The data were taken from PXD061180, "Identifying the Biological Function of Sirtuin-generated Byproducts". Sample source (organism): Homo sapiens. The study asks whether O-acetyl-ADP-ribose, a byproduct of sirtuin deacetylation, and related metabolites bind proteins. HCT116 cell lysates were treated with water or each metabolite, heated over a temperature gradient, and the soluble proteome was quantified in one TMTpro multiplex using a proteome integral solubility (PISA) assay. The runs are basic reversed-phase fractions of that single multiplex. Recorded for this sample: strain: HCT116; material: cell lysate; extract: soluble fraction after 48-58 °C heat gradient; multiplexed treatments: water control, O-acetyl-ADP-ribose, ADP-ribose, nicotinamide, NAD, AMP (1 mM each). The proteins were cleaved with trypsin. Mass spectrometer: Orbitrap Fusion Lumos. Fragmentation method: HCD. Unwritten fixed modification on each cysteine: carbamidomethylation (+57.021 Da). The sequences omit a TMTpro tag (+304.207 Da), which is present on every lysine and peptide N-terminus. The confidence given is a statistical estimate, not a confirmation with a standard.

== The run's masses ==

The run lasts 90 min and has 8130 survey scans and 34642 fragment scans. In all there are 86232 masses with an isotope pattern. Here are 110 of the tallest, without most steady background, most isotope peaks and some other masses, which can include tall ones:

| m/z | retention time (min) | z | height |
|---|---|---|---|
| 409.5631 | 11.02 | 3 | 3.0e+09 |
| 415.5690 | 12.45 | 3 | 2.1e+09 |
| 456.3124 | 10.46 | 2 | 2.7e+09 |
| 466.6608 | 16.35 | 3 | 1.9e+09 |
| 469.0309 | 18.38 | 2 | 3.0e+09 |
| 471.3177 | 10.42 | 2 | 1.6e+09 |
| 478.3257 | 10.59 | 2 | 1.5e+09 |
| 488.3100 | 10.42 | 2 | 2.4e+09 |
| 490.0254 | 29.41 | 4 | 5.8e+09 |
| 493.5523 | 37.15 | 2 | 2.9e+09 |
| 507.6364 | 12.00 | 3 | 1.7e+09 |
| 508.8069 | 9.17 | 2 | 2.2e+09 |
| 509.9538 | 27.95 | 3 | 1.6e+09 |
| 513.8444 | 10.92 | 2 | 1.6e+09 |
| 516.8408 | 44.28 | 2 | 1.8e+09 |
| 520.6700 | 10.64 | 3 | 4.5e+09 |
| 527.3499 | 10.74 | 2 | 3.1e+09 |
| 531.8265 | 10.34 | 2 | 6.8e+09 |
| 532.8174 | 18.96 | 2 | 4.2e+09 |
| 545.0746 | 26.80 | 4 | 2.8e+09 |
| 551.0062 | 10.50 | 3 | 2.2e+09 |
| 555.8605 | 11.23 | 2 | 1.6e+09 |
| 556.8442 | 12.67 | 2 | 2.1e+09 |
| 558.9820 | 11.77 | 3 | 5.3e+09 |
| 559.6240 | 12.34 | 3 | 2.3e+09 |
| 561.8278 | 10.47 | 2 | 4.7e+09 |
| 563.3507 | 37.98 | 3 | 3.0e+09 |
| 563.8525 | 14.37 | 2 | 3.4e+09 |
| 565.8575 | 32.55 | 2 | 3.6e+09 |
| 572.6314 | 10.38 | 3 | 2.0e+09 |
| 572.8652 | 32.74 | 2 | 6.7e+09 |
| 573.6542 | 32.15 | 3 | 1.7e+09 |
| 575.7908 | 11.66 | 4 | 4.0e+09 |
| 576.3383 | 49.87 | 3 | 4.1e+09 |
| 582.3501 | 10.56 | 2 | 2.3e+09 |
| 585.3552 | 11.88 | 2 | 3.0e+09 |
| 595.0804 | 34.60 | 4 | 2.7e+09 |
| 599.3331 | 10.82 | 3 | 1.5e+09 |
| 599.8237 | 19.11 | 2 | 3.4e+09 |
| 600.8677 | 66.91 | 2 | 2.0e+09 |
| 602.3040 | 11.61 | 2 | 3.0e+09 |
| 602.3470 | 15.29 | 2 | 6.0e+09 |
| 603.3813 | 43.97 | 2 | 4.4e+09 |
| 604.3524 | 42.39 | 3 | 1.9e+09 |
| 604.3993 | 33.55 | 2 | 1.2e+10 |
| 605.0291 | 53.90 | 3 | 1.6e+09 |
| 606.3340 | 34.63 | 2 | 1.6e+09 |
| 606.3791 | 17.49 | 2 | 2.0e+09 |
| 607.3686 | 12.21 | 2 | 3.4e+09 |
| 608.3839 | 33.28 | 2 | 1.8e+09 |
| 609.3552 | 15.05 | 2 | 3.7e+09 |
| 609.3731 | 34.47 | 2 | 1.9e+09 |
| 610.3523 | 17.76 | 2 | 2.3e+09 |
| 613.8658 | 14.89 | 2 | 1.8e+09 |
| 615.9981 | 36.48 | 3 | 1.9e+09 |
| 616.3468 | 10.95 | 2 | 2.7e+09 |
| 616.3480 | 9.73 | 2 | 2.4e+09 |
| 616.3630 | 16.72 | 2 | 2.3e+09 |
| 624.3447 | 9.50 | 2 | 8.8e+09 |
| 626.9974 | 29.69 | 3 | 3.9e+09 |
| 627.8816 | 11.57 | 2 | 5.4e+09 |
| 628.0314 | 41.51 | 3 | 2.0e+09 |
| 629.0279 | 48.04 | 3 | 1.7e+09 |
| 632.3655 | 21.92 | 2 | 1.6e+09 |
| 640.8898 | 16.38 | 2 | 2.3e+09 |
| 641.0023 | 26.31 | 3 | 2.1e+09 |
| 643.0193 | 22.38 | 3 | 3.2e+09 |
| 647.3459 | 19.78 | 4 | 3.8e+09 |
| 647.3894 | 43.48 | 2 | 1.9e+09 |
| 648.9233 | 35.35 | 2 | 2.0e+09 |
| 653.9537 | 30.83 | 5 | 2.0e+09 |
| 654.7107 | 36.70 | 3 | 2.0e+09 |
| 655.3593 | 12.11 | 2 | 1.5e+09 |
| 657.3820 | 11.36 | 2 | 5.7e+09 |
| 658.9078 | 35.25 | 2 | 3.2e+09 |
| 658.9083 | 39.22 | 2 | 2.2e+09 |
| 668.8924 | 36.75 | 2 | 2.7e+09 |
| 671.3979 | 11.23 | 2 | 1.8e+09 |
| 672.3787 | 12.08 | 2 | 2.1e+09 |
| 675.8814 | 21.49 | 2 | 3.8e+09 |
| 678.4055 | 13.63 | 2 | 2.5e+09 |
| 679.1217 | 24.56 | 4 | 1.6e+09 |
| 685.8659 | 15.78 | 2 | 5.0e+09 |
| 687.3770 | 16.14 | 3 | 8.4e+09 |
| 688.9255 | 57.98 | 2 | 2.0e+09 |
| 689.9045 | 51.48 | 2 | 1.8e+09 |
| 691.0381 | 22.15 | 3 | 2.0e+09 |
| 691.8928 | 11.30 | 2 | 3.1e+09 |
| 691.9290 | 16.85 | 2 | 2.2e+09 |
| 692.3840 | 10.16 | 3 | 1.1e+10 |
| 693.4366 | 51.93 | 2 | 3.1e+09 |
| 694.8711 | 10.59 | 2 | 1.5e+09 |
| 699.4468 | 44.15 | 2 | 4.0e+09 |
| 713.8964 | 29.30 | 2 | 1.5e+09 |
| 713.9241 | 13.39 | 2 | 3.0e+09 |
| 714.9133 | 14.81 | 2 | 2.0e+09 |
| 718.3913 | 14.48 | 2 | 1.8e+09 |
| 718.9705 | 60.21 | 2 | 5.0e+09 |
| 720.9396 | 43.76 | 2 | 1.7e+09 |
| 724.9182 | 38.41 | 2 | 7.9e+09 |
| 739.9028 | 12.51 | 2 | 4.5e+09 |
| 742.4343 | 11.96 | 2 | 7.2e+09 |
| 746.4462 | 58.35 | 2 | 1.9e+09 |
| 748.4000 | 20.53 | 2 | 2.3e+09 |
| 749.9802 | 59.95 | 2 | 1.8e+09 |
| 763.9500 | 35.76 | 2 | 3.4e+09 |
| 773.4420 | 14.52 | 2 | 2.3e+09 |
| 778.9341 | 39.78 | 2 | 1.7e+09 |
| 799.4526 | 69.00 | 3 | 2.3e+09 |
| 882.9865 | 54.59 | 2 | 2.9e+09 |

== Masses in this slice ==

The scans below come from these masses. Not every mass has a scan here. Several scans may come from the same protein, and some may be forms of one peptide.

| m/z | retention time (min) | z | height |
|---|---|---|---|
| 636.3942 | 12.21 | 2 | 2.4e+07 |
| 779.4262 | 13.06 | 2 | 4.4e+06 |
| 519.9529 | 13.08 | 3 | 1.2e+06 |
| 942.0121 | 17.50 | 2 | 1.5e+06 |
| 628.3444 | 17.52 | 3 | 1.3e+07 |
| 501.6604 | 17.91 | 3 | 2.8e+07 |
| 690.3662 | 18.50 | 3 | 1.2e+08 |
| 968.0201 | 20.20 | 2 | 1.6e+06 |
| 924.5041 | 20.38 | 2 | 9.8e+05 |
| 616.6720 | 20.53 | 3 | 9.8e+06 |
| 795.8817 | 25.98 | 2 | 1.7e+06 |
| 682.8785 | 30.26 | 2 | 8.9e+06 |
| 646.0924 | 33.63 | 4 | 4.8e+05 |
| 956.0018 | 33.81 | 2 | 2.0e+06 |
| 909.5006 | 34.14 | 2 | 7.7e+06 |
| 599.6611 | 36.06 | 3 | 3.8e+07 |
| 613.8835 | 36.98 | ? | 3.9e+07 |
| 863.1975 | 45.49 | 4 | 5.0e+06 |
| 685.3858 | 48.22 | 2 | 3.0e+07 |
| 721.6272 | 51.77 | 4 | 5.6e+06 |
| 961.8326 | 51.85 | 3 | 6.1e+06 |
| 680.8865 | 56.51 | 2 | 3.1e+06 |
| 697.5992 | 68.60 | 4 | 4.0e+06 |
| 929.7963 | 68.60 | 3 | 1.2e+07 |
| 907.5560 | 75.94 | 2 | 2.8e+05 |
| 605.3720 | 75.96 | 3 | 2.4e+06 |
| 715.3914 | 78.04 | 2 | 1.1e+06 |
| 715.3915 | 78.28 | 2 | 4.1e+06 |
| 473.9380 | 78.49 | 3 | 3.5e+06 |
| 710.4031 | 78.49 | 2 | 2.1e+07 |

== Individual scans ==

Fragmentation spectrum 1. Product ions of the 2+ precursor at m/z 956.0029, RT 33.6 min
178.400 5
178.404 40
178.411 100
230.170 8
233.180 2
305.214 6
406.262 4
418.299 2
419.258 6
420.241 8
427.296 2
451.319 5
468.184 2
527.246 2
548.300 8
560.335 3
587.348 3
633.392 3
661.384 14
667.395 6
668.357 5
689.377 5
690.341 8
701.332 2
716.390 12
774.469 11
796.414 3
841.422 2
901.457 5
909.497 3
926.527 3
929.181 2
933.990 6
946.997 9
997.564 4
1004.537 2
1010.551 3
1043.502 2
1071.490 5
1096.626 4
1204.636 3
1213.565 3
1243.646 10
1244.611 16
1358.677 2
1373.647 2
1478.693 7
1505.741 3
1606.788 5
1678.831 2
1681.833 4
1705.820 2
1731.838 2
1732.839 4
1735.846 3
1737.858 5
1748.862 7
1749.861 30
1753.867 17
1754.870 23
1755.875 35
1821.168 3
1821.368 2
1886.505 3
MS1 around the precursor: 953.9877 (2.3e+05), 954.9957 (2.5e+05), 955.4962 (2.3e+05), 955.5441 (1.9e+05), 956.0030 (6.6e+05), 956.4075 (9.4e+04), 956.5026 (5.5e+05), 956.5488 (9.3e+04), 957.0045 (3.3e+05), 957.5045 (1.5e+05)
Peptide candidates:
#1 TFDQLTPDESK and a sodium ion in place of a proton (+21.982 Da), position not fixed by the fragments, toss-up
Fragment annotation: 1244.61: b8, 1243.65: y8, 947.00: precursor-H2O(2+), 667.40: y3, 305.21: whole tag, 901.46: y5, 451.32: y1, 668.36: b3, 406.26: b1, 1505.74: y10, 796.41: b4, 1010.55: b6, 909.50: b5, 1358.68: y9, 1373.65: b9

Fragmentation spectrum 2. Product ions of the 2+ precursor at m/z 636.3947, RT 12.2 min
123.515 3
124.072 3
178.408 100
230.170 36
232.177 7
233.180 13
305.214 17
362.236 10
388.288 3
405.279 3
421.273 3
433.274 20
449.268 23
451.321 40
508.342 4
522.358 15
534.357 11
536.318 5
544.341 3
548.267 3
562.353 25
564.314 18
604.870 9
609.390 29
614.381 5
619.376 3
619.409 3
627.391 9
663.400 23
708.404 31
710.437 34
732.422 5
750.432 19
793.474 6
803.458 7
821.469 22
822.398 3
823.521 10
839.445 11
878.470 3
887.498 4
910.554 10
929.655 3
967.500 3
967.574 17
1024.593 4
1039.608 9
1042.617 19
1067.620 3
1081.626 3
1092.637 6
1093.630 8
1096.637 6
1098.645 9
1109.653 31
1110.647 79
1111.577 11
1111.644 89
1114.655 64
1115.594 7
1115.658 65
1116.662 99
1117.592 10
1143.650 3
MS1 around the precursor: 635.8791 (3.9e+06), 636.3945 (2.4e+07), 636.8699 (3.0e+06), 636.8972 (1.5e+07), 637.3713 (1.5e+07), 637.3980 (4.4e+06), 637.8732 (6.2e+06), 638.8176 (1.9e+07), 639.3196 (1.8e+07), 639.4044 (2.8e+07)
Peptide candidates:
#1 GSITSAK, near certain
Fragment annotation: 451.32: y1, 710.44: y4, 609.39: y3, 562.35: b3, 449.27: b2, 663.40: b4, 821.47: b6, 750.43: b5, 305.21: whole tag, 522.36: y2, 534.36: a3, 910.55: y6, 362.24: b1, 823.52: y5, 627.39: precursor-H2O(2+), 803.46: b6-H2O, 793.47: a6, 732.42: b5-H2O, 421.27: a2, 544.34: b3-H2O

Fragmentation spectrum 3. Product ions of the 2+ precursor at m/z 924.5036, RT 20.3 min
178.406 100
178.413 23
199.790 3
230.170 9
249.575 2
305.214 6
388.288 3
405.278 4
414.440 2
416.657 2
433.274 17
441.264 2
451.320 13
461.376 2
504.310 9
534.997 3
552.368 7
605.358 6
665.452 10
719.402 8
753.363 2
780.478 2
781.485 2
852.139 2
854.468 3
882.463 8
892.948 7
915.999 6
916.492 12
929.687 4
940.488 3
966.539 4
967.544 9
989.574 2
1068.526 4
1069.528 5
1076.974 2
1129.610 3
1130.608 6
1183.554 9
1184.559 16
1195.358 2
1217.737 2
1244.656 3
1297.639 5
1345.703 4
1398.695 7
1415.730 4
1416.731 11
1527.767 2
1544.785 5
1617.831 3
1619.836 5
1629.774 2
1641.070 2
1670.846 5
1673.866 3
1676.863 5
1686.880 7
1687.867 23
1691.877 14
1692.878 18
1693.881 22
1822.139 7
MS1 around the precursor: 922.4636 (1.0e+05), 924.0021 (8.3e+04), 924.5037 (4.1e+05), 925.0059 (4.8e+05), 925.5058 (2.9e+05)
Peptide candidates:
#1 QATNYGEDLTK, near certain
Fragment annotation: 433.27: b1, 451.32: y1, 665.45: y3, 504.31: b2, 1183.55: b8, 882.46: b5, 719.40: b4, 1398.70: y10-NH3, 552.37: y2, 916.00: precursor-NH3(2+), 305.21: whole tag, 605.36: b3, 1069.53: b7 isotope, 405.28: a1, 1068.53: b7, 1415.73: y10, 966.54: y6, 1129.61: y7, 854.47: a5, 780.48: y4

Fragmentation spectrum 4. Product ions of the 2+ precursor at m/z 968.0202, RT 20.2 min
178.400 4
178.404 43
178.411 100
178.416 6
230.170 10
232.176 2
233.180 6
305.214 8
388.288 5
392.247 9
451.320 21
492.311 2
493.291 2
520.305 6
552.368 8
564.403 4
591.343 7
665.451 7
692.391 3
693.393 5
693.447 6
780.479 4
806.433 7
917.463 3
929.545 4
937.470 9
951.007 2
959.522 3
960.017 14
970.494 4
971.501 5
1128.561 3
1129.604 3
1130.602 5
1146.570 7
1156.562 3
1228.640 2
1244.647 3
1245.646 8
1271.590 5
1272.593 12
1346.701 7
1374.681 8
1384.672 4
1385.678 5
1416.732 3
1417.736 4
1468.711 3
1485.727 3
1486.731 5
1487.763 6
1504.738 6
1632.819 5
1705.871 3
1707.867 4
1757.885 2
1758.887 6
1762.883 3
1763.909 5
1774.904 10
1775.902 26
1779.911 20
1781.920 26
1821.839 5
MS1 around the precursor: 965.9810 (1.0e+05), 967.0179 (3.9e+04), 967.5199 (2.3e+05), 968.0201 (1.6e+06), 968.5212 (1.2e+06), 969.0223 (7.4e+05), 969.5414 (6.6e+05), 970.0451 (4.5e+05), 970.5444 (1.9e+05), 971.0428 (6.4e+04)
Compared with scan 3, the neutral mass is about 87.03 Da heavier. Recurring here: that scan's y1, y2, y3, y4 and y7. Shifted by that mass: that scan's b1 to 520.31 (b2 here), b2 to 591.34 (b3 here), b3 to 692.39 (b4 here), b4 to 806.43 (b5 here).
Peptide candidates:
#1 SQATNYGEDLTK, near certain
Fragment annotation: 451.32: y1, 392.25: b1, 305.21: whole tag, 552.37: y2, 591.34: b3, 665.45: y3, 806.43: b5, 520.31: b2, 780.48: y4, 1129.60: y7, 692.39: b4, 492.31: a2

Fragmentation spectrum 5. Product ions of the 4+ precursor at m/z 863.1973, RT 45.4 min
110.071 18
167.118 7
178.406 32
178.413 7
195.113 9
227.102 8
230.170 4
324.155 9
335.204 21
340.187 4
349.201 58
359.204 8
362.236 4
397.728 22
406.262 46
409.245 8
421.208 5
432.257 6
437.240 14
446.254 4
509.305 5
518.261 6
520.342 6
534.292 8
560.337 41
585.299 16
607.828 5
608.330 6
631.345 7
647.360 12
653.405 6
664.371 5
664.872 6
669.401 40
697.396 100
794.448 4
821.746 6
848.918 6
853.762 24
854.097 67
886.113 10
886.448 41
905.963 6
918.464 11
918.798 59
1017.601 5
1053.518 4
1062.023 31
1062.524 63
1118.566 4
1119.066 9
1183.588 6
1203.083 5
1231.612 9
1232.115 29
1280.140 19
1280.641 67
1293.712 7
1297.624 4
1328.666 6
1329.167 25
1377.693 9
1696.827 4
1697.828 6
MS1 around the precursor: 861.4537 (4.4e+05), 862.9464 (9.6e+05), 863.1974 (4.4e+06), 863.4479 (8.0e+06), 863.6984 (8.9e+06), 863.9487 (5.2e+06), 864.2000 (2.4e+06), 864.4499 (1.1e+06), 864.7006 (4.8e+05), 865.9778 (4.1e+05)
Peptide candidates:
#1 TPGHPPPPEIPSELGACDFEKPESPR, near certain
Fragment annotation: 697.40: b4, 854.10: y20(3+) isotope, 1062.52: y16(2+) isotope, 349.20: b4(2+), 406.26: b1, 560.34: b3, 669.40: a4, 1062.02: y16(2+), 853.76: y20(3+), 397.73: b5(2+), 1280.14: y20(2+), 110.07: imm(H), 585.30: y5, 437.24: int(PPEI), 647.36: y8(2+), 918.46: y22(3+), 886.11: y21(3+), 195.11: int(PP), 1119.07: y17(2+) isotope, 1231.61: y19(2+), 324.16: int(PPE), 359.20: y3, 227.10: int(PE), 534.29: int(PPPEI), 1293.71: y8, 167.12: int(PP-CO), 631.35: int(PPPPEI), 1697.83: y12 isotope, 664.87: b10(2+) isotope, 1328.67: y21(2+), 518.26: int(PPPPE), 848.92: y12(2+), 608.33: b9(2+) isotope, 607.83: b9(2+), 509.31: y6(2+), 664.37: b10(2+), 1017.60: y6, 421.21: int(PPPE), 1696.83: y12, 1053.52: y16-NH3(2+), 340.19: int(PEI), 1118.57: y17(2+), 446.25: b6(2+), 794.45: b5

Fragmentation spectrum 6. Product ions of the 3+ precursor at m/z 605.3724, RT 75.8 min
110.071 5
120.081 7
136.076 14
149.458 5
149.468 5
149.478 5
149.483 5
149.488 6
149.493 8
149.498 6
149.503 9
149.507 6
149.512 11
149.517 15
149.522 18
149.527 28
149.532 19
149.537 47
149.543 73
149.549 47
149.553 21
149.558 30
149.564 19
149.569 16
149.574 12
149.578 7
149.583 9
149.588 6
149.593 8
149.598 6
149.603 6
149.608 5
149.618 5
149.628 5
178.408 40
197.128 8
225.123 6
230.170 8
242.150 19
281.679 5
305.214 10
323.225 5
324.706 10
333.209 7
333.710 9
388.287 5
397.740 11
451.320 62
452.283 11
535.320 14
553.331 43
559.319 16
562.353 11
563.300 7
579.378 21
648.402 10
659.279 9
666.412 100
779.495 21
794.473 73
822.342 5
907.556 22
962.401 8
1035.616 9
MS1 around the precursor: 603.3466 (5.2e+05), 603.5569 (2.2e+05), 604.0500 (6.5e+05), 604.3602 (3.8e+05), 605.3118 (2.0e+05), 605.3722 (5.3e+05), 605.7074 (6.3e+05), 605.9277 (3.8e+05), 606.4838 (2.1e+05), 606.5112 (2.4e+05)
Peptide candidates:
#1 FTIQLQLSQK, near certain
Fragment annotation: 666.41: b3, 794.47: b4, 451.32: y1, 553.33: b2, 907.56: b5, 579.38: y2, 779.50: y4, 535.32: b2-H2O, 562.35: y2-NH3, 452.28: b1, 324.71: y3-H2O(2+), 648.40: b3-H2O, 305.21: whole tag, 1035.62: b6, 333.71: y3(2+), 120.08: imm(F), 281.68: y2-NH3(2+)

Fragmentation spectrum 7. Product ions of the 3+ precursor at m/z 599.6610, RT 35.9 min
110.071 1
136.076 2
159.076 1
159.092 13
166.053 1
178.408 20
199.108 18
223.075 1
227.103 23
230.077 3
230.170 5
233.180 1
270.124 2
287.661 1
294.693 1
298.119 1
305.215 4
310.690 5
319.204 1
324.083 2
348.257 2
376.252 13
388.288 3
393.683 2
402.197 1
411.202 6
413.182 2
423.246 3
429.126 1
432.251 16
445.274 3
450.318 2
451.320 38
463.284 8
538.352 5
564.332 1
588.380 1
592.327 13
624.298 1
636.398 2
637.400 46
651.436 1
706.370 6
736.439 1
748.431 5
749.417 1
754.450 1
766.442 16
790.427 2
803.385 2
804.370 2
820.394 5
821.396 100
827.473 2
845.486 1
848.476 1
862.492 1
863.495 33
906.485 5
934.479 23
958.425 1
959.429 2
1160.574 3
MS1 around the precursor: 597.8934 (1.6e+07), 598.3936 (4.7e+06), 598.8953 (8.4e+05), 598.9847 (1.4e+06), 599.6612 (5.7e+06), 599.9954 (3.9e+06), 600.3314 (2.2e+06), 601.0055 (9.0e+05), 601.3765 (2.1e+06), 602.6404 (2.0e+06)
Peptide candidates:
#1 ASENDLPEWK, near certain
Fragment annotation: 821.40: b5, 637.40: y2, 451.32: y1, 863.50: y4, 934.48: b6, 227.10: int(PE), 199.11: int(PE-CO), 766.44: y3, 432.25: y4(2+), 376.25: b1, 592.33: b3, 159.09: imm(W), 463.28: b2, 706.37: b4, 906.49: a6, 748.43: y3-H2O, 310.69: y2-NH3(2+), 305.22: whole tag, 1160.57: b8, 230.08: int(ND), 445.27: b2-H2O, 423.25: y4-H2O(2+), 804.37: b5-NH3, 803.39: b5-H2O, 413.18: int(PEW), 348.26: a1, 749.42: y3-NH3, 564.33: a3, 319.20: y2(2+), 845.49: y4-H2O

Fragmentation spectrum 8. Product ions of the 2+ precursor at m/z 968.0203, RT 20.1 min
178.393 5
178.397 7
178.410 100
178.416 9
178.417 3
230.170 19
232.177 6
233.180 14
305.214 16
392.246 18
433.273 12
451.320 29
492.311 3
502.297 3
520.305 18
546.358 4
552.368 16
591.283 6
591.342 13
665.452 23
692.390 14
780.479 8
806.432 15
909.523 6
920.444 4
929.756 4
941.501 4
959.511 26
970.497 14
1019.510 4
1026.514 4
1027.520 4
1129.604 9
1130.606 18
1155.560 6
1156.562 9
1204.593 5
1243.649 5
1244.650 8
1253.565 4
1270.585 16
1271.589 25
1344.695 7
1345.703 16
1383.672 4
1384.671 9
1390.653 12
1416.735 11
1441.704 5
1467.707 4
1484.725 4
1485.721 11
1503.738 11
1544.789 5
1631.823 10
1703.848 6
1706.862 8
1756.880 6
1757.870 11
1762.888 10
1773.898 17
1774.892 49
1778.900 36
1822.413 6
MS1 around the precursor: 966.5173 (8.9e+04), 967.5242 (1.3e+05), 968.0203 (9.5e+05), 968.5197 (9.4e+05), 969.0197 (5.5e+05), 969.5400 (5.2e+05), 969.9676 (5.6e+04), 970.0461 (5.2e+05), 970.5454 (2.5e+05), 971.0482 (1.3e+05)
Same precursor as scan 4 and at about the same time. The peaks in common include that scan's b3, b4, b5, y1, y2, y3, y4 and y7.
Peptide candidates:
#1 SQATNYGEDLTK, near certain
Fragment annotation: 451.32: y1, 959.51: precursor-NH3(2+), 1271.59: b9 isotope, 665.45: y3, 392.25: b1, 520.31: b2, 305.21: whole tag, 1270.59: b9, 552.37: y2, 806.43: b5, 692.39: b4, 591.34: b3, 1129.60: y7, 780.48: y4, 1344.70: y9, 1155.56: b8, 909.52: y5, 1243.65: y8, 1027.52: b7 isotope, 1383.67: b10, 1484.73: b11, 1026.51: b7, 1253.57: b9-NH3, 492.31: a2, 502.30: b2-H2O

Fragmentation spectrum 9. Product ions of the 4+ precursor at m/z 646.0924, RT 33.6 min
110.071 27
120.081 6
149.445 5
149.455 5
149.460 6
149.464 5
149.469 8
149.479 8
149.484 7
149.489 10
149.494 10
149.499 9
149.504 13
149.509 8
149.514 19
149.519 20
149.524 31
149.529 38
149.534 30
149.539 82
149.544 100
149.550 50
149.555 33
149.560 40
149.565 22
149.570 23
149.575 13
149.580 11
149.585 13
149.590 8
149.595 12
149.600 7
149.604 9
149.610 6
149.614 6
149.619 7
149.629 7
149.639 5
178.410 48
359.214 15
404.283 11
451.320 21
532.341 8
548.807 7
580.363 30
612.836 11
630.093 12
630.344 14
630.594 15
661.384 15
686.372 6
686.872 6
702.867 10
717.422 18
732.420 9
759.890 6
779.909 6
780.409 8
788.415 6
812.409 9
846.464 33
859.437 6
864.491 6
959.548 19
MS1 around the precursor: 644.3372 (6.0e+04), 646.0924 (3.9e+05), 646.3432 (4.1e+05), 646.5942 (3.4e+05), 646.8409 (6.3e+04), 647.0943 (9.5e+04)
Peptide candidates:
#1 VQEANIHQFM(ox)AQFHEK, near certain
Fragment annotation: 846.46: b5, 580.36: y2, 110.07: imm(H), 451.32: y1, 959.55: b6, 717.42: y3, 661.38: b3, 630.59: precursor-CH4SO(4+) 2nd isotope, 359.21: y3(2+), 630.34: precursor-CH4SO(4+) isotope, 630.09: precursor-CH4SO(4+), 612.84: b8(2+), 404.28: b1, 732.42: b4, 532.34: b2, 548.81: b7(2+), 759.89: b10(2+), 686.87: b9(2+) isotope, 120.08: imm(F), 864.49: y4, 859.44: b12(2+), 686.37: b9(2+)

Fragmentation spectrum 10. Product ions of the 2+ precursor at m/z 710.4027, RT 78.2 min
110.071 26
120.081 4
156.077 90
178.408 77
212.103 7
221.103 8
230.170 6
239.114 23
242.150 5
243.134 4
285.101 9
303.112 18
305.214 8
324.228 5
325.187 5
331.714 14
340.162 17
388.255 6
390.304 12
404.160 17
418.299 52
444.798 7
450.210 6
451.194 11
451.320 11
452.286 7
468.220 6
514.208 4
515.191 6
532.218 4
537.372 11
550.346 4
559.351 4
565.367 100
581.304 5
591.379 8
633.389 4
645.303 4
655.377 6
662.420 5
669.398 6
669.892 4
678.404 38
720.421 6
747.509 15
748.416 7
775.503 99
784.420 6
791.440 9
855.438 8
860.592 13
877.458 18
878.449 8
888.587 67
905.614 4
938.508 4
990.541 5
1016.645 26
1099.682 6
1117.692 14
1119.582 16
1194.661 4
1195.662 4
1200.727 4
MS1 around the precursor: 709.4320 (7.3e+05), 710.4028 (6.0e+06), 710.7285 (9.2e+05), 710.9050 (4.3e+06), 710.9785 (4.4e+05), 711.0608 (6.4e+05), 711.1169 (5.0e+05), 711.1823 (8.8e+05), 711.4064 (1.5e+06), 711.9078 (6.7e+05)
Peptide candidates:
#1 LFPLIQTM(ox)H, near certain
Fragment annotation: 565.37: b2, 775.50: b4, 156.08: y1, 888.59: b5, 418.30: b1, 678.40: precursor-CH4SO(2+), 1016.65: b6, 110.07: imm(H), 239.11: y2-CH4SO, 303.11: y2, 404.16: y3, 340.16: y3-CH4SO, 747.51: a4, 1117.69: b7, 860.59: a5, 390.30: a1, 537.37: a2, 791.44: y7-CH4SO, 285.10: y2-H2O, 305.21: whole tag, 855.44: y7, 452.29: int(PLIQ), 1099.68: b7-H2O, 468.22: y4-CH4SO, 515.19: y4-NH3, 324.23: int(PLI), 662.42: b3, 581.30: y5-CH4SO, 242.15: int(IQ), 532.22: y4, 938.51: y8-CH4SO, 645.30: y5, 120.08: imm(F), 1200.73: b8-CH4SO, 514.21: y4-H2O

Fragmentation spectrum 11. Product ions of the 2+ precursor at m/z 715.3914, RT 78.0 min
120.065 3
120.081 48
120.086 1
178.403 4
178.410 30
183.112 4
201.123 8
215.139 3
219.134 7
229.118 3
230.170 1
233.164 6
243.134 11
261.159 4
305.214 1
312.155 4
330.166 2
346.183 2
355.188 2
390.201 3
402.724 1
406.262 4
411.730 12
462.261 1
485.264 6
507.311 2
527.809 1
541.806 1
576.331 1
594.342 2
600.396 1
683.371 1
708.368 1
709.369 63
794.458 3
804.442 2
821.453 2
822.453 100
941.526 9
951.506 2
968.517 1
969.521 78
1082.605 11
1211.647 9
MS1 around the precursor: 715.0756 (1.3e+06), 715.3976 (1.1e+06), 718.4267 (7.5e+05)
Peptide candidates:
#1 TTSDLFLEVT, near certain
Fragment annotation: 822.45: b5, 969.52: b6, 709.37: b4, 120.08: imm(F), 243.13: int(LE), 1082.61: b7, 1211.65: b8, 941.53: a6, 201.12: y2-H2O, 219.13: y2, 233.16: int(LF-CO), 261.16: int(LF), 406.26: b1, 120.07: y1, 390.20: int(FLE), 794.46: a5, 215.14: int(LE-CO), 229.12: int(DL), 594.34: b3, 951.51: b6-H2O, 507.31: b2, 804.44: b5-H2O, 330.17: y3-H2O, 305.21: whole tag, 576.33: b3-H2O

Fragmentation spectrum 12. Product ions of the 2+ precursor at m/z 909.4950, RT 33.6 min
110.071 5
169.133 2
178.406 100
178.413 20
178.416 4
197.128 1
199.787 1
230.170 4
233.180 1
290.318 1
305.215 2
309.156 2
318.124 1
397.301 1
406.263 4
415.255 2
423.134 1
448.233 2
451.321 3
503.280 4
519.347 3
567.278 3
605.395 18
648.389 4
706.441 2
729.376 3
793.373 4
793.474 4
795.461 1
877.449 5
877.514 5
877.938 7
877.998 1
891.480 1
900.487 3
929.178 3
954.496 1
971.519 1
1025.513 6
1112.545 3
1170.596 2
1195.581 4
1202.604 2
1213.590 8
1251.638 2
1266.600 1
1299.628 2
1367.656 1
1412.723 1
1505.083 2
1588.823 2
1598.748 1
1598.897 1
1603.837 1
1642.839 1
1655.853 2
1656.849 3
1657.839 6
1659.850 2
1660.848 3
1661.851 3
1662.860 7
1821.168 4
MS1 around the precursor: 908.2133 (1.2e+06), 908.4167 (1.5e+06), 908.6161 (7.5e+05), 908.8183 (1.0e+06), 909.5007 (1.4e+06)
Peptide candidates:
#1 TIEFDDSTPGK, near certain
Fragment annotation: 605.40: y3, 1213.59: b8, 1025.51: b6, 793.47: y5, 406.26: b1, 1195.58: b8-H2O, 648.39: b3, 1112.55: b7, 900.49: precursor-H2O(2+), 451.32: y1, 519.35: b2, 1170.60: y8, 706.44: y4, 1299.63: y9, 305.22: whole tag, 795.46: b4, 1412.72: y10, 891.48: y6-NH3, 1367.66: b10

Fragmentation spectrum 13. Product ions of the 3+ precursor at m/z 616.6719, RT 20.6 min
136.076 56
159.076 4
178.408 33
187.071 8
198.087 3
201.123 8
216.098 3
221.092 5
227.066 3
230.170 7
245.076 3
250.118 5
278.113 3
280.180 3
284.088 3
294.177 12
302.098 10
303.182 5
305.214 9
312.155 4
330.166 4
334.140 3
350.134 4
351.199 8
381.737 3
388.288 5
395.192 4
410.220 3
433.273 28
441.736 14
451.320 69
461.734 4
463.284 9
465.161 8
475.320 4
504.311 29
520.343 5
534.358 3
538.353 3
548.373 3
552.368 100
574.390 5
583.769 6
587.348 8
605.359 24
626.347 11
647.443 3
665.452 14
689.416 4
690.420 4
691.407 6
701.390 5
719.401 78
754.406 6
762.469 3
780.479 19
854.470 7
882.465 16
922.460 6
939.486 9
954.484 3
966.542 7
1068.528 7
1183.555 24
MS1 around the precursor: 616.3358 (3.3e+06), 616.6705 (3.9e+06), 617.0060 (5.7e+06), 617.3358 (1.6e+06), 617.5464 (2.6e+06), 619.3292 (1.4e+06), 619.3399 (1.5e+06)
The same neutral mass as scan 3, at another charge and at about the same time. Shared peaks include scan 3's b5, b7, b8, y1, y2, y3, y4 and y6.
Peptide candidates:
#1 QATNYGEDLTK, near certain
Fragment annotation: 552.37: y2, 719.40: b4, 451.32: y1, 136.08: imm(Y), 504.31: b2, 433.27: b1, 605.36: b3, 1183.56: b8, 780.48: y4, 882.47: b5, 665.45: y3, 302.10: int(GED), 939.49: b6, 305.21: whole tag, 587.35: b3-H2O, 465.16: int(YGED), 187.07: int(GE), 854.47: a5, 1068.53: b7, 966.54: y6, 691.41: a4, 922.46: b6-NH3, 250.12: int(NY-CO), 701.39: b4-H2O, 221.09: int(YG), 312.16: int(DLT-H2O), 350.13: int(YGE), 330.17: int(DLT), 159.08: int(GE-CO), 227.07: int(ED-H2O), 278.11: int(NY), 245.08: int(ED), 284.09: int(GED-H2O), 198.09: int(TN-H2O), 216.10: int(TN), 647.44: y3-H2O, 762.47: y4-H2O, 381.74: y4-H2O(2+), 534.36: y2-H2O

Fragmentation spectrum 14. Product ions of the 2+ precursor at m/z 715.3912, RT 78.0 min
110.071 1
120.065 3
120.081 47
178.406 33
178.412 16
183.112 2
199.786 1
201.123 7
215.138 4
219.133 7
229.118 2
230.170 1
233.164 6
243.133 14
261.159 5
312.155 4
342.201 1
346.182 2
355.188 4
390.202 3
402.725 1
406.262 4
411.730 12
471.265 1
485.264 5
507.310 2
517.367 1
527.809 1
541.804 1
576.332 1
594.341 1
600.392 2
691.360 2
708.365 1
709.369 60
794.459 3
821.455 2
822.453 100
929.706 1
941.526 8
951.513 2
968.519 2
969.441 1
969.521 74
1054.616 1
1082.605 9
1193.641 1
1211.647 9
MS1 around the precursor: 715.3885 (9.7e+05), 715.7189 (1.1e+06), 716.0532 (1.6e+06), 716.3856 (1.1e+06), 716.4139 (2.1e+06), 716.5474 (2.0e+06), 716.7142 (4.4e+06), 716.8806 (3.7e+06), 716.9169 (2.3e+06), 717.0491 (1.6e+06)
Same precursor as scan 11 and at about the same time. The peaks in common include scan 11's b3, b4, b5, b6, b7, b8, y1 and y2.
Peptide candidates:
#1 TTSDLFLEVT, near certain
Fragment annotation: 822.45: b5, 969.52: b6, 709.37: b4, 120.08: imm(F), 243.13: int(LE), 1082.61: b7, 1211.65: b8, 941.53: a6, 219.13: y2, 201.12: y2-H2O, 233.16: int(LF-CO), 261.16: int(LF), 215.14: int(LE-CO), 406.26: b1, 794.46: a5, 390.20: int(FLE), 120.07: y1, 229.12: int(DL), 507.31: b2, 951.51: b6-H2O, 691.36: b4-H2O, 576.33: b3-H2O, 594.34: b3, 1054.62: a7, 342.20: int(LEV), 1193.64: b8-H2O

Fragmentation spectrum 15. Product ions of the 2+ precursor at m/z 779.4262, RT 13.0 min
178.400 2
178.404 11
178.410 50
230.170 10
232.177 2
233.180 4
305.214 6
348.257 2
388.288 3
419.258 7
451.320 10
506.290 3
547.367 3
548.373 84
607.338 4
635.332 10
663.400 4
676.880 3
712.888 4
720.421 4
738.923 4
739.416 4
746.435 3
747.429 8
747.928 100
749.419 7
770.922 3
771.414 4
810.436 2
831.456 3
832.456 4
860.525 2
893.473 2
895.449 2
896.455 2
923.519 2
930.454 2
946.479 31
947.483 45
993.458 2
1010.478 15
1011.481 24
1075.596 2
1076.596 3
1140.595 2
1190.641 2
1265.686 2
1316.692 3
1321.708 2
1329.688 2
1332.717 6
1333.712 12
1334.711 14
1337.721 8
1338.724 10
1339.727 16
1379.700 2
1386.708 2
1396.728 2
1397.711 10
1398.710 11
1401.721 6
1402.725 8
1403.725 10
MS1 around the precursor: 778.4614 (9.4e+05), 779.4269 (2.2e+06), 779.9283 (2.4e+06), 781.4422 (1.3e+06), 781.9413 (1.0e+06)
Peptide candidates:
#1 NSELM(ox)DPK, near certain
Fragment annotation: 548.37: y2, 946.48: b6-CH4SO, 1010.48: b6, 635.33: b3, 451.32: y1, 747.43: precursor-CH4SO(2+), 419.26: b1, 305.21: whole tag, 663.40: y3, 607.34: a3, 506.29: b2, 746.44: y4-CH4SO, 831.46: b5-CH4SO, 993.46: b6-NH3, 923.52: y5, 810.44: y4, 895.45: b5, 1075.60: y7-CH4SO

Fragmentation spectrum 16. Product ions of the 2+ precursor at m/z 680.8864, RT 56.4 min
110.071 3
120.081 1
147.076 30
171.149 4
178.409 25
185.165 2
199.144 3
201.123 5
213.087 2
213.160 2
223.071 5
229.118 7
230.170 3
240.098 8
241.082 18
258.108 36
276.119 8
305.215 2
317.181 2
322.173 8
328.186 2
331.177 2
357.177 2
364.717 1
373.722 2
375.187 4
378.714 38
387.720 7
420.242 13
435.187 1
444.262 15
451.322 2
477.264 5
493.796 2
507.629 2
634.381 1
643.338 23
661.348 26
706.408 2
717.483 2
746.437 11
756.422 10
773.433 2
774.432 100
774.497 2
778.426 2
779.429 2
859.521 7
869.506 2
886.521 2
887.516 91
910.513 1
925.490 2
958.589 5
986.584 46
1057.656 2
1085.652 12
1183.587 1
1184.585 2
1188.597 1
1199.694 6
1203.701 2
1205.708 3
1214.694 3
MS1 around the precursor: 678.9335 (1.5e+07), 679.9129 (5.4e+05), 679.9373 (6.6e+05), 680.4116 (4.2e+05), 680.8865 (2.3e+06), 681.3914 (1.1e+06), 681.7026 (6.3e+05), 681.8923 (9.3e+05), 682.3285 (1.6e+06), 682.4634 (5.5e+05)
Peptide candidates:
#1 DGPSLLVVEQ, near certain
Fragment annotation: 774.43: b5, 887.52: b6, 986.58: b7, 258.11: y2-H2O, 147.08: y1, 661.35: b4, 643.34: b4-H2O, 420.24: b1, 1085.65: b8, 746.44: a5, 756.42: b5-H2O, 276.12: y2, 229.12: int(VE), 859.52: a6, 201.12: int(SL), 958.59: a7, 477.26: b2, 171.15: int(VV-CO), 375.19: y3, 1214.69: b9, 199.14: int(VV), 869.51: b6-H2O, 305.22: whole tag, 213.16: int(LV), 357.18: y3-H2O, 185.17: int(LV-CO), 328.19: int(VVE), 1057.66: a8

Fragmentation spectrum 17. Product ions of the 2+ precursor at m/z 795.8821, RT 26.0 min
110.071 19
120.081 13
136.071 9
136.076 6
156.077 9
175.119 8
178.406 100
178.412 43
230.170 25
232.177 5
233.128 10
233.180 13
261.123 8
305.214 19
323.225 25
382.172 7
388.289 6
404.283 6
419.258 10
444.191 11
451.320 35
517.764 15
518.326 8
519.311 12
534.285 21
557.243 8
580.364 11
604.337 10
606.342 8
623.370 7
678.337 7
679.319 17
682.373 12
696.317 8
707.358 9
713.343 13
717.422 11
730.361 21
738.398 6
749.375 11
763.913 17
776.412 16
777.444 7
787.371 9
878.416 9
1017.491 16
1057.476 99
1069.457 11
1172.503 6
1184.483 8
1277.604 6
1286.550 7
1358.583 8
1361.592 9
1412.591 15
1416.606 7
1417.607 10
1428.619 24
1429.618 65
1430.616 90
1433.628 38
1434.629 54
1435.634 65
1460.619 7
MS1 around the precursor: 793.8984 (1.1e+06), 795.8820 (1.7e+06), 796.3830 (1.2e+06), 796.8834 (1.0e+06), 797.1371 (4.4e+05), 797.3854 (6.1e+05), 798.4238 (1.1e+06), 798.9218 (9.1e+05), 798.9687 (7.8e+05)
Peptide candidates:
#1 NDGSAERPYFM, near certain
Fragment annotation: 1057.48: y9, 534.29: b2, 305.21: whole tag, 1017.49: b7-NH3, 517.76: b7(2+), 713.34: y5, 120.08: imm(F), 749.38: b5, 419.26: b1, 878.42: b6, 787.37: precursor-NH3(2+), 696.32: y5-NH3, 557.24: y4, 678.34: b4, 1172.50: y10, 1277.60: b9-NH3, 136.08: imm(Y)

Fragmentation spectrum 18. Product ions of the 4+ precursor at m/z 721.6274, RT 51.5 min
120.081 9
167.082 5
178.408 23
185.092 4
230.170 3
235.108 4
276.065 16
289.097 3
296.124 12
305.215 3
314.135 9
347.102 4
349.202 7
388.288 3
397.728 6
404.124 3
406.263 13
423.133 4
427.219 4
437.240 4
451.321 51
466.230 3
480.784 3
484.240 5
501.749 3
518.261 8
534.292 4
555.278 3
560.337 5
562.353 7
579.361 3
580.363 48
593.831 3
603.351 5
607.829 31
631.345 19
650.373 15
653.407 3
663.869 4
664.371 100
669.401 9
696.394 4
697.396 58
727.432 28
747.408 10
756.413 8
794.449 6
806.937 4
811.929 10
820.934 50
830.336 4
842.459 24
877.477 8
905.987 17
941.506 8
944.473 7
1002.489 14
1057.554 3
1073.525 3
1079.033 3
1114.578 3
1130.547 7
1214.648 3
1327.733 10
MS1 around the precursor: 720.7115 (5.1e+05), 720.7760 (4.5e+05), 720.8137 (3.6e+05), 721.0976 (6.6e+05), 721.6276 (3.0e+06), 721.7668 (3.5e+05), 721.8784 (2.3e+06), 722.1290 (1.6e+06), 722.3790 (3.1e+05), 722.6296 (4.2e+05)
Against scan 5, this peptide measures about 566.28 Da lighter. Shared peaks include scan 5's b1, b3, b4, b4(2+), b5, b5(2+), b9(2+) and b10(2+). Moved by the same mass: that scan's y6 to 451.32 (y1 here), y8 to 727.43 (y3 here), y12 to 1130.55 (y7 here).
Peptide candidates:
#1 TPGHPPPPEIPSELGACDFEK, near certain
Fragment annotation: 664.37: b10(2+), 697.40: b4, 451.32: y1, 820.93: b13(2+), 580.36: y2, 607.83: b9(2+), 727.43: y3, 842.46: y4, 631.35: int(PPPPEI), 905.99: b15(2+), 276.07: int(CD), 1002.49: y5, 406.26: b1, 296.12: int(PSE-H2O), 747.41: b12-H2O(2+), 811.93: b13-H2O(2+), 1327.73: b10, 120.08: imm(F), 314.14: int(PSE), 669.40: a4, 518.26: int(PPPPE), 877.48: b14(2+), 941.51: b16(2+), 756.41: b12(2+), 1130.55: y7, 349.20: b4(2+), 562.35: y2-H2O, 794.45: b5, 397.73: b5(2+), 167.08: int(PS-H2O), 560.34: b3, 484.24: int(PSELG), 427.22: int(EIPS), 423.13: int(CDF), 534.29: int(PPPEI), 437.24: int(PPEI), 185.09: int(PS), 347.10: int(ACD), 501.75: y5(2+), 1214.65: b9, 305.22: whole tag, 555.28: int(PSELGA), 1073.53: y6, 1079.03: b18(2+), 404.12: int(GACD), 289.10: int(GAC)

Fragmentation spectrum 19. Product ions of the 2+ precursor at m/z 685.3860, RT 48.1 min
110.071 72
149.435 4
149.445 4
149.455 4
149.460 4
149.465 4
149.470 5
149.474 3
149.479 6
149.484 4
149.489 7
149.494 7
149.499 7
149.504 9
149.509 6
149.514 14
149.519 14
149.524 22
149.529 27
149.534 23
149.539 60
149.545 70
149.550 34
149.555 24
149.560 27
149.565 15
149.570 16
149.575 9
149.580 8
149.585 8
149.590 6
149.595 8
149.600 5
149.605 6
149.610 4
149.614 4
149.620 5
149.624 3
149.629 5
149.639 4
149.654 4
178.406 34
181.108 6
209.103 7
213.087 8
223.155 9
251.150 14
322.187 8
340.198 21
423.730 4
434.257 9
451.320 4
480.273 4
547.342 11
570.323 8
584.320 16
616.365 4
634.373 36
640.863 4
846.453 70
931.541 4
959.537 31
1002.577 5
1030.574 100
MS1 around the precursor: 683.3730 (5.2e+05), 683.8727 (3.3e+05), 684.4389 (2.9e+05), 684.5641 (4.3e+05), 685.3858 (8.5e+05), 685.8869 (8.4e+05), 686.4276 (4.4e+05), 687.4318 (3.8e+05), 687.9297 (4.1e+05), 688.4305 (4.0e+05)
Peptide candidates:
#1 ELSPDIAHLA, near certain
Fragment annotation: 1030.57: b7, 110.07: imm(H), 846.45: b5, 634.37: b3, 959.54: b6, 340.20: y3, 584.32: b8(2+), 547.34: b2, 434.26: b1, 322.19: y3-H2O, 1002.58: a7, 616.37: b3-H2O, 931.54: a6, 640.86: b9(2+)

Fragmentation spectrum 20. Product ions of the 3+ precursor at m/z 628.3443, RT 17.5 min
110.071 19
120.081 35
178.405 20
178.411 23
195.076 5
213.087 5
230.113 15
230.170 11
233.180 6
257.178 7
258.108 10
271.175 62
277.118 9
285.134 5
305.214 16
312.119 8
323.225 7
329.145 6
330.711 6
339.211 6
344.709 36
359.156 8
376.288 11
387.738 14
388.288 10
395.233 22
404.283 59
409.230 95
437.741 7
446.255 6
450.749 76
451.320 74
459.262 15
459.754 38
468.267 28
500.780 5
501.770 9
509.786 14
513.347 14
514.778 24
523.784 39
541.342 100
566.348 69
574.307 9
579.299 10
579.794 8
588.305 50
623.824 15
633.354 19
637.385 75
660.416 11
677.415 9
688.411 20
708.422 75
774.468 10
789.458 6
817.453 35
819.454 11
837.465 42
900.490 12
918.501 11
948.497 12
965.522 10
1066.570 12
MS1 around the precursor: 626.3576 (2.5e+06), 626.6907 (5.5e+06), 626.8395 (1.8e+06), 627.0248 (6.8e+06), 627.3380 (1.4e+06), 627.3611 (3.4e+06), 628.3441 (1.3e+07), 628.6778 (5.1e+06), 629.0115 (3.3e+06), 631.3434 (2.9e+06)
Peptide candidates:
#1 VHFETQEAADK, near certain
Fragment annotation: 541.34: b2, 409.23: b4(2+), 450.75: b5-H2O(2+), 637.39: y3, 708.42: y4, 451.32: y1, 566.35: y2, 271.18: b2(2+), 404.28: b1, 588.31: b7(2+), 837.47: y5, 523.78: b6(2+), 459.75: b5(2+), 344.71: b3(2+), 120.08: imm(F), 817.45: b4, 514.78: b6-H2O(2+), 688.41: b3, 110.07: imm(H), 305.21: whole tag, 230.11: int(TQ), 623.82: b8(2+), 513.35: a2, 948.50: y6-NH3, 900.49: b5-H2O, 1066.57: y7, 376.29: a1, 918.50: b5, 660.42: a3, 819.45: y5-H2O, 579.30: b7-H2O(2+), 965.52: y6, 258.11: int(QE), 277.12: int(FE), 359.16: int(ETQ), 579.79: b7-NH3(2+), 329.15: int(QEA), 789.46: a4, 285.13: int(HF)

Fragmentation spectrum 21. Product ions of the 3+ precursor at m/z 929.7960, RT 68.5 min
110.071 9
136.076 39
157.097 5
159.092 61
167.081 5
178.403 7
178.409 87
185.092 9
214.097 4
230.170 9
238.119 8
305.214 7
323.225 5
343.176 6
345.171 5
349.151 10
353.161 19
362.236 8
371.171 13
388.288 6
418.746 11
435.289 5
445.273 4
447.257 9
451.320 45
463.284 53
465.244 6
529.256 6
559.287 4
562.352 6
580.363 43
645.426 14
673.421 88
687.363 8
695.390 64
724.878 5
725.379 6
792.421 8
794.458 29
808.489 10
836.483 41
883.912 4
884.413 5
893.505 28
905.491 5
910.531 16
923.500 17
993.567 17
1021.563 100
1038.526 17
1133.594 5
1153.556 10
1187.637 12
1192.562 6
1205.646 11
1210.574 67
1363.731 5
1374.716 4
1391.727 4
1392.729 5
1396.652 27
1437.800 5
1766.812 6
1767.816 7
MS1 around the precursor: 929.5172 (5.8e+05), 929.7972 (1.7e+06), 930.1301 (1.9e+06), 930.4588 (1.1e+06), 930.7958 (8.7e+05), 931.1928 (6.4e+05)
Peptide candidates:
#1 GTPLYGQPSWWGDDEVDEK, near certain
Fragment annotation: 1021.56: b7, 673.42: b4, 1210.57: y8, 695.39: y3, 159.09: imm(W), 463.28: b2, 451.32: y1, 580.36: y2, 836.48: b5, 136.08: imm(Y), 794.46: y4, 893.51: b6, 1396.65: y9, 353.16: int(PSW-H2O), 993.57: a7, 1038.53: y6, 923.50: y5, 645.43: a4, 371.17: int(PSW), 1187.64: b9-H2O, 1205.65: b9, 349.15: int(YGQ), 1153.56: y7, 808.49: a5, 185.09: int(PS), 362.24: b1, 305.21: whole tag, 1767.82: y12 isotope, 562.35: y2-H2O, 1192.56: y8-H2O, 1766.81: y12, 884.41: y12(2+) isotope, 905.49: y5-H2O, 157.10: int(PS-CO), 435.29: a2, 1392.73: b10 isotope, 167.08: int(PS-H2O), 1363.73: a10, 883.91: y12(2+), 559.29: int(PLYGQ), 1391.73: b10, 445.27: b2-H2O

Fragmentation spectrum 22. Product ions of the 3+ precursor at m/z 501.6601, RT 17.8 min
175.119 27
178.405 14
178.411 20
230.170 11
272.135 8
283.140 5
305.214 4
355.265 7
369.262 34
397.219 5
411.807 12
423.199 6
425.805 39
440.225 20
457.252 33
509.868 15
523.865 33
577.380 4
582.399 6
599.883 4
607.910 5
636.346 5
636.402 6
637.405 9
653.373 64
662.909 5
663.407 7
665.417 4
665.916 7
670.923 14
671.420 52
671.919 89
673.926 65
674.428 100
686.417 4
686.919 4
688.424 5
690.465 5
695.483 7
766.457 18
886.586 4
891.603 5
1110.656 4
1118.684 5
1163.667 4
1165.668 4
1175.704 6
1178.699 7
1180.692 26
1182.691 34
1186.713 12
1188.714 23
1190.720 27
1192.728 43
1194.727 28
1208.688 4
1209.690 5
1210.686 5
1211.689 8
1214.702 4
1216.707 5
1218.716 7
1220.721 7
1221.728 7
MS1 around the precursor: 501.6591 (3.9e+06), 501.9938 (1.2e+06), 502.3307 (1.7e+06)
Peptide candidates:
#1 KIPVPANR, near certain
Fragment annotation: 653.37: y6, 425.81: b2(2+), 369.26: b1(2+), 523.87: b4(2+), 457.25: y4, 175.12: y1, 440.23: y4-NH3, 766.46: y7, 272.14: y2-NH3, 283.14: int(PAN), 636.35: y6-NH3, 607.91: b6(2+), 305.21: whole tag

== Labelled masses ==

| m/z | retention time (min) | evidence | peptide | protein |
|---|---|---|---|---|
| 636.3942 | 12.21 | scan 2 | GSITSAK | PABPC4 |
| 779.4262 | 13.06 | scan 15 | NSELM(ox)DPK | GLG1 |
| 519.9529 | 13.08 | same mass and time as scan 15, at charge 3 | NSELM(ox)DPK | GLG1 |
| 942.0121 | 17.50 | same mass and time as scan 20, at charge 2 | VHFETQEAADK | PABPC4 |
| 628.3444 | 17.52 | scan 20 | VHFETQEAADK | PABPC4 |
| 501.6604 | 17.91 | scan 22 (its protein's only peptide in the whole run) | KIPVPANR | PNO1 (rests on one peptide) |
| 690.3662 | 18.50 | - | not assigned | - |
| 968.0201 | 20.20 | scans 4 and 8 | SQATNYGEDLTK | RCN1 |
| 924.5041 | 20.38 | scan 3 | QATNYGEDLTK | RCN1 |
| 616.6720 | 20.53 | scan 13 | QATNYGEDLTK | RCN1 |
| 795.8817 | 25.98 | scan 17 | NDGSAERPYFM | SLC44A2 |
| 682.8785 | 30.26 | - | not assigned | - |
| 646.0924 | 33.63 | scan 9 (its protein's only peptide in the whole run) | VQEANIHQFM(ox)AQFHEK | UBE4A (rests on one peptide) |
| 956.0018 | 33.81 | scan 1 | TFDQLTPDESK, carrying a sodium ion in place of a proton (+21.982 Da) at an undetermined site (only a guess) | RCN1, if the peptide is right |
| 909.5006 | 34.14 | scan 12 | TIEFDDSTPGK | CEP170 |
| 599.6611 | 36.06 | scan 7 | ASENDLPEWK | RANBP1 |
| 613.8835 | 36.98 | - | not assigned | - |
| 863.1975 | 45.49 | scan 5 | TPGHPPPPEIPSELGACDFEKPESPR | GBF1 |
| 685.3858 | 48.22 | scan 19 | ELSPDIAHLA | LRRC47 |
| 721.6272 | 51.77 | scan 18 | TPGHPPPPEIPSELGACDFEK | GBF1 |
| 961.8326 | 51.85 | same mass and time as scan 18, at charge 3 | TPGHPPPPEIPSELGACDFEK | GBF1 |
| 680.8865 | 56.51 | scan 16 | DGPSLLVVEQ | LRRC47 |
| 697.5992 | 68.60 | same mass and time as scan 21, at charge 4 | GTPLYGQPSWWGDDEVDEK | CEP170 |
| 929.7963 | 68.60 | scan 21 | GTPLYGQPSWWGDDEVDEK | CEP170 |
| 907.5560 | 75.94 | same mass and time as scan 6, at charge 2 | FTIQLQLSQK | CEP170 |
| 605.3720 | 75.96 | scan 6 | FTIQLQLSQK | CEP170 |
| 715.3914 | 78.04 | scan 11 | TTSDLFLEVT | LRRC47 |
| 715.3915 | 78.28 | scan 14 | TTSDLFLEVT | LRRC47 |
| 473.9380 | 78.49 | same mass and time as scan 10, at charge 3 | LFPLIQTM(ox)H | PABPC4 |
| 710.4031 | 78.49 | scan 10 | LFPLIQTM(ox)H | PABPC4 |

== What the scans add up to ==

- Scans 2, 10 and 20: 3 peptides of Polyadenylate-binding protein 4 (PABPC4, Q13310). These scans cover residues 143-153, 318-324 and 575-583 of its 644 residues.
- Scans 3, 4, 8 and 13: 2 peptides of Reticulocalbin-1 (RCN1, Q15293). These scans cover residues 315-326 of its 331 residues. Scan 1 may belong here too.
- Scans 5 and 18: 2 peptides of Golgi-specific brefeldin A-resistance guanine nucleotide exchange factor 1 (GBF1, Q92538). These scans cover residues 1751-1776 of its 1860 residues.
- Scans 6, 12 and 21: 3 peptides of Centrosomal protein of 170 kDa (CEP170, Q5SW79). These scans cover residues 115-124, 173-191 and 281-291 of its 1584 residues.
- Scans 11, 14, 16 and 19: 3 peptides of Leucine-rich repeat-containing protein 47 (LRRC47, Q8N1G4). These scans cover residues 193-202, 475-484 and 543-552 of its 583 residues.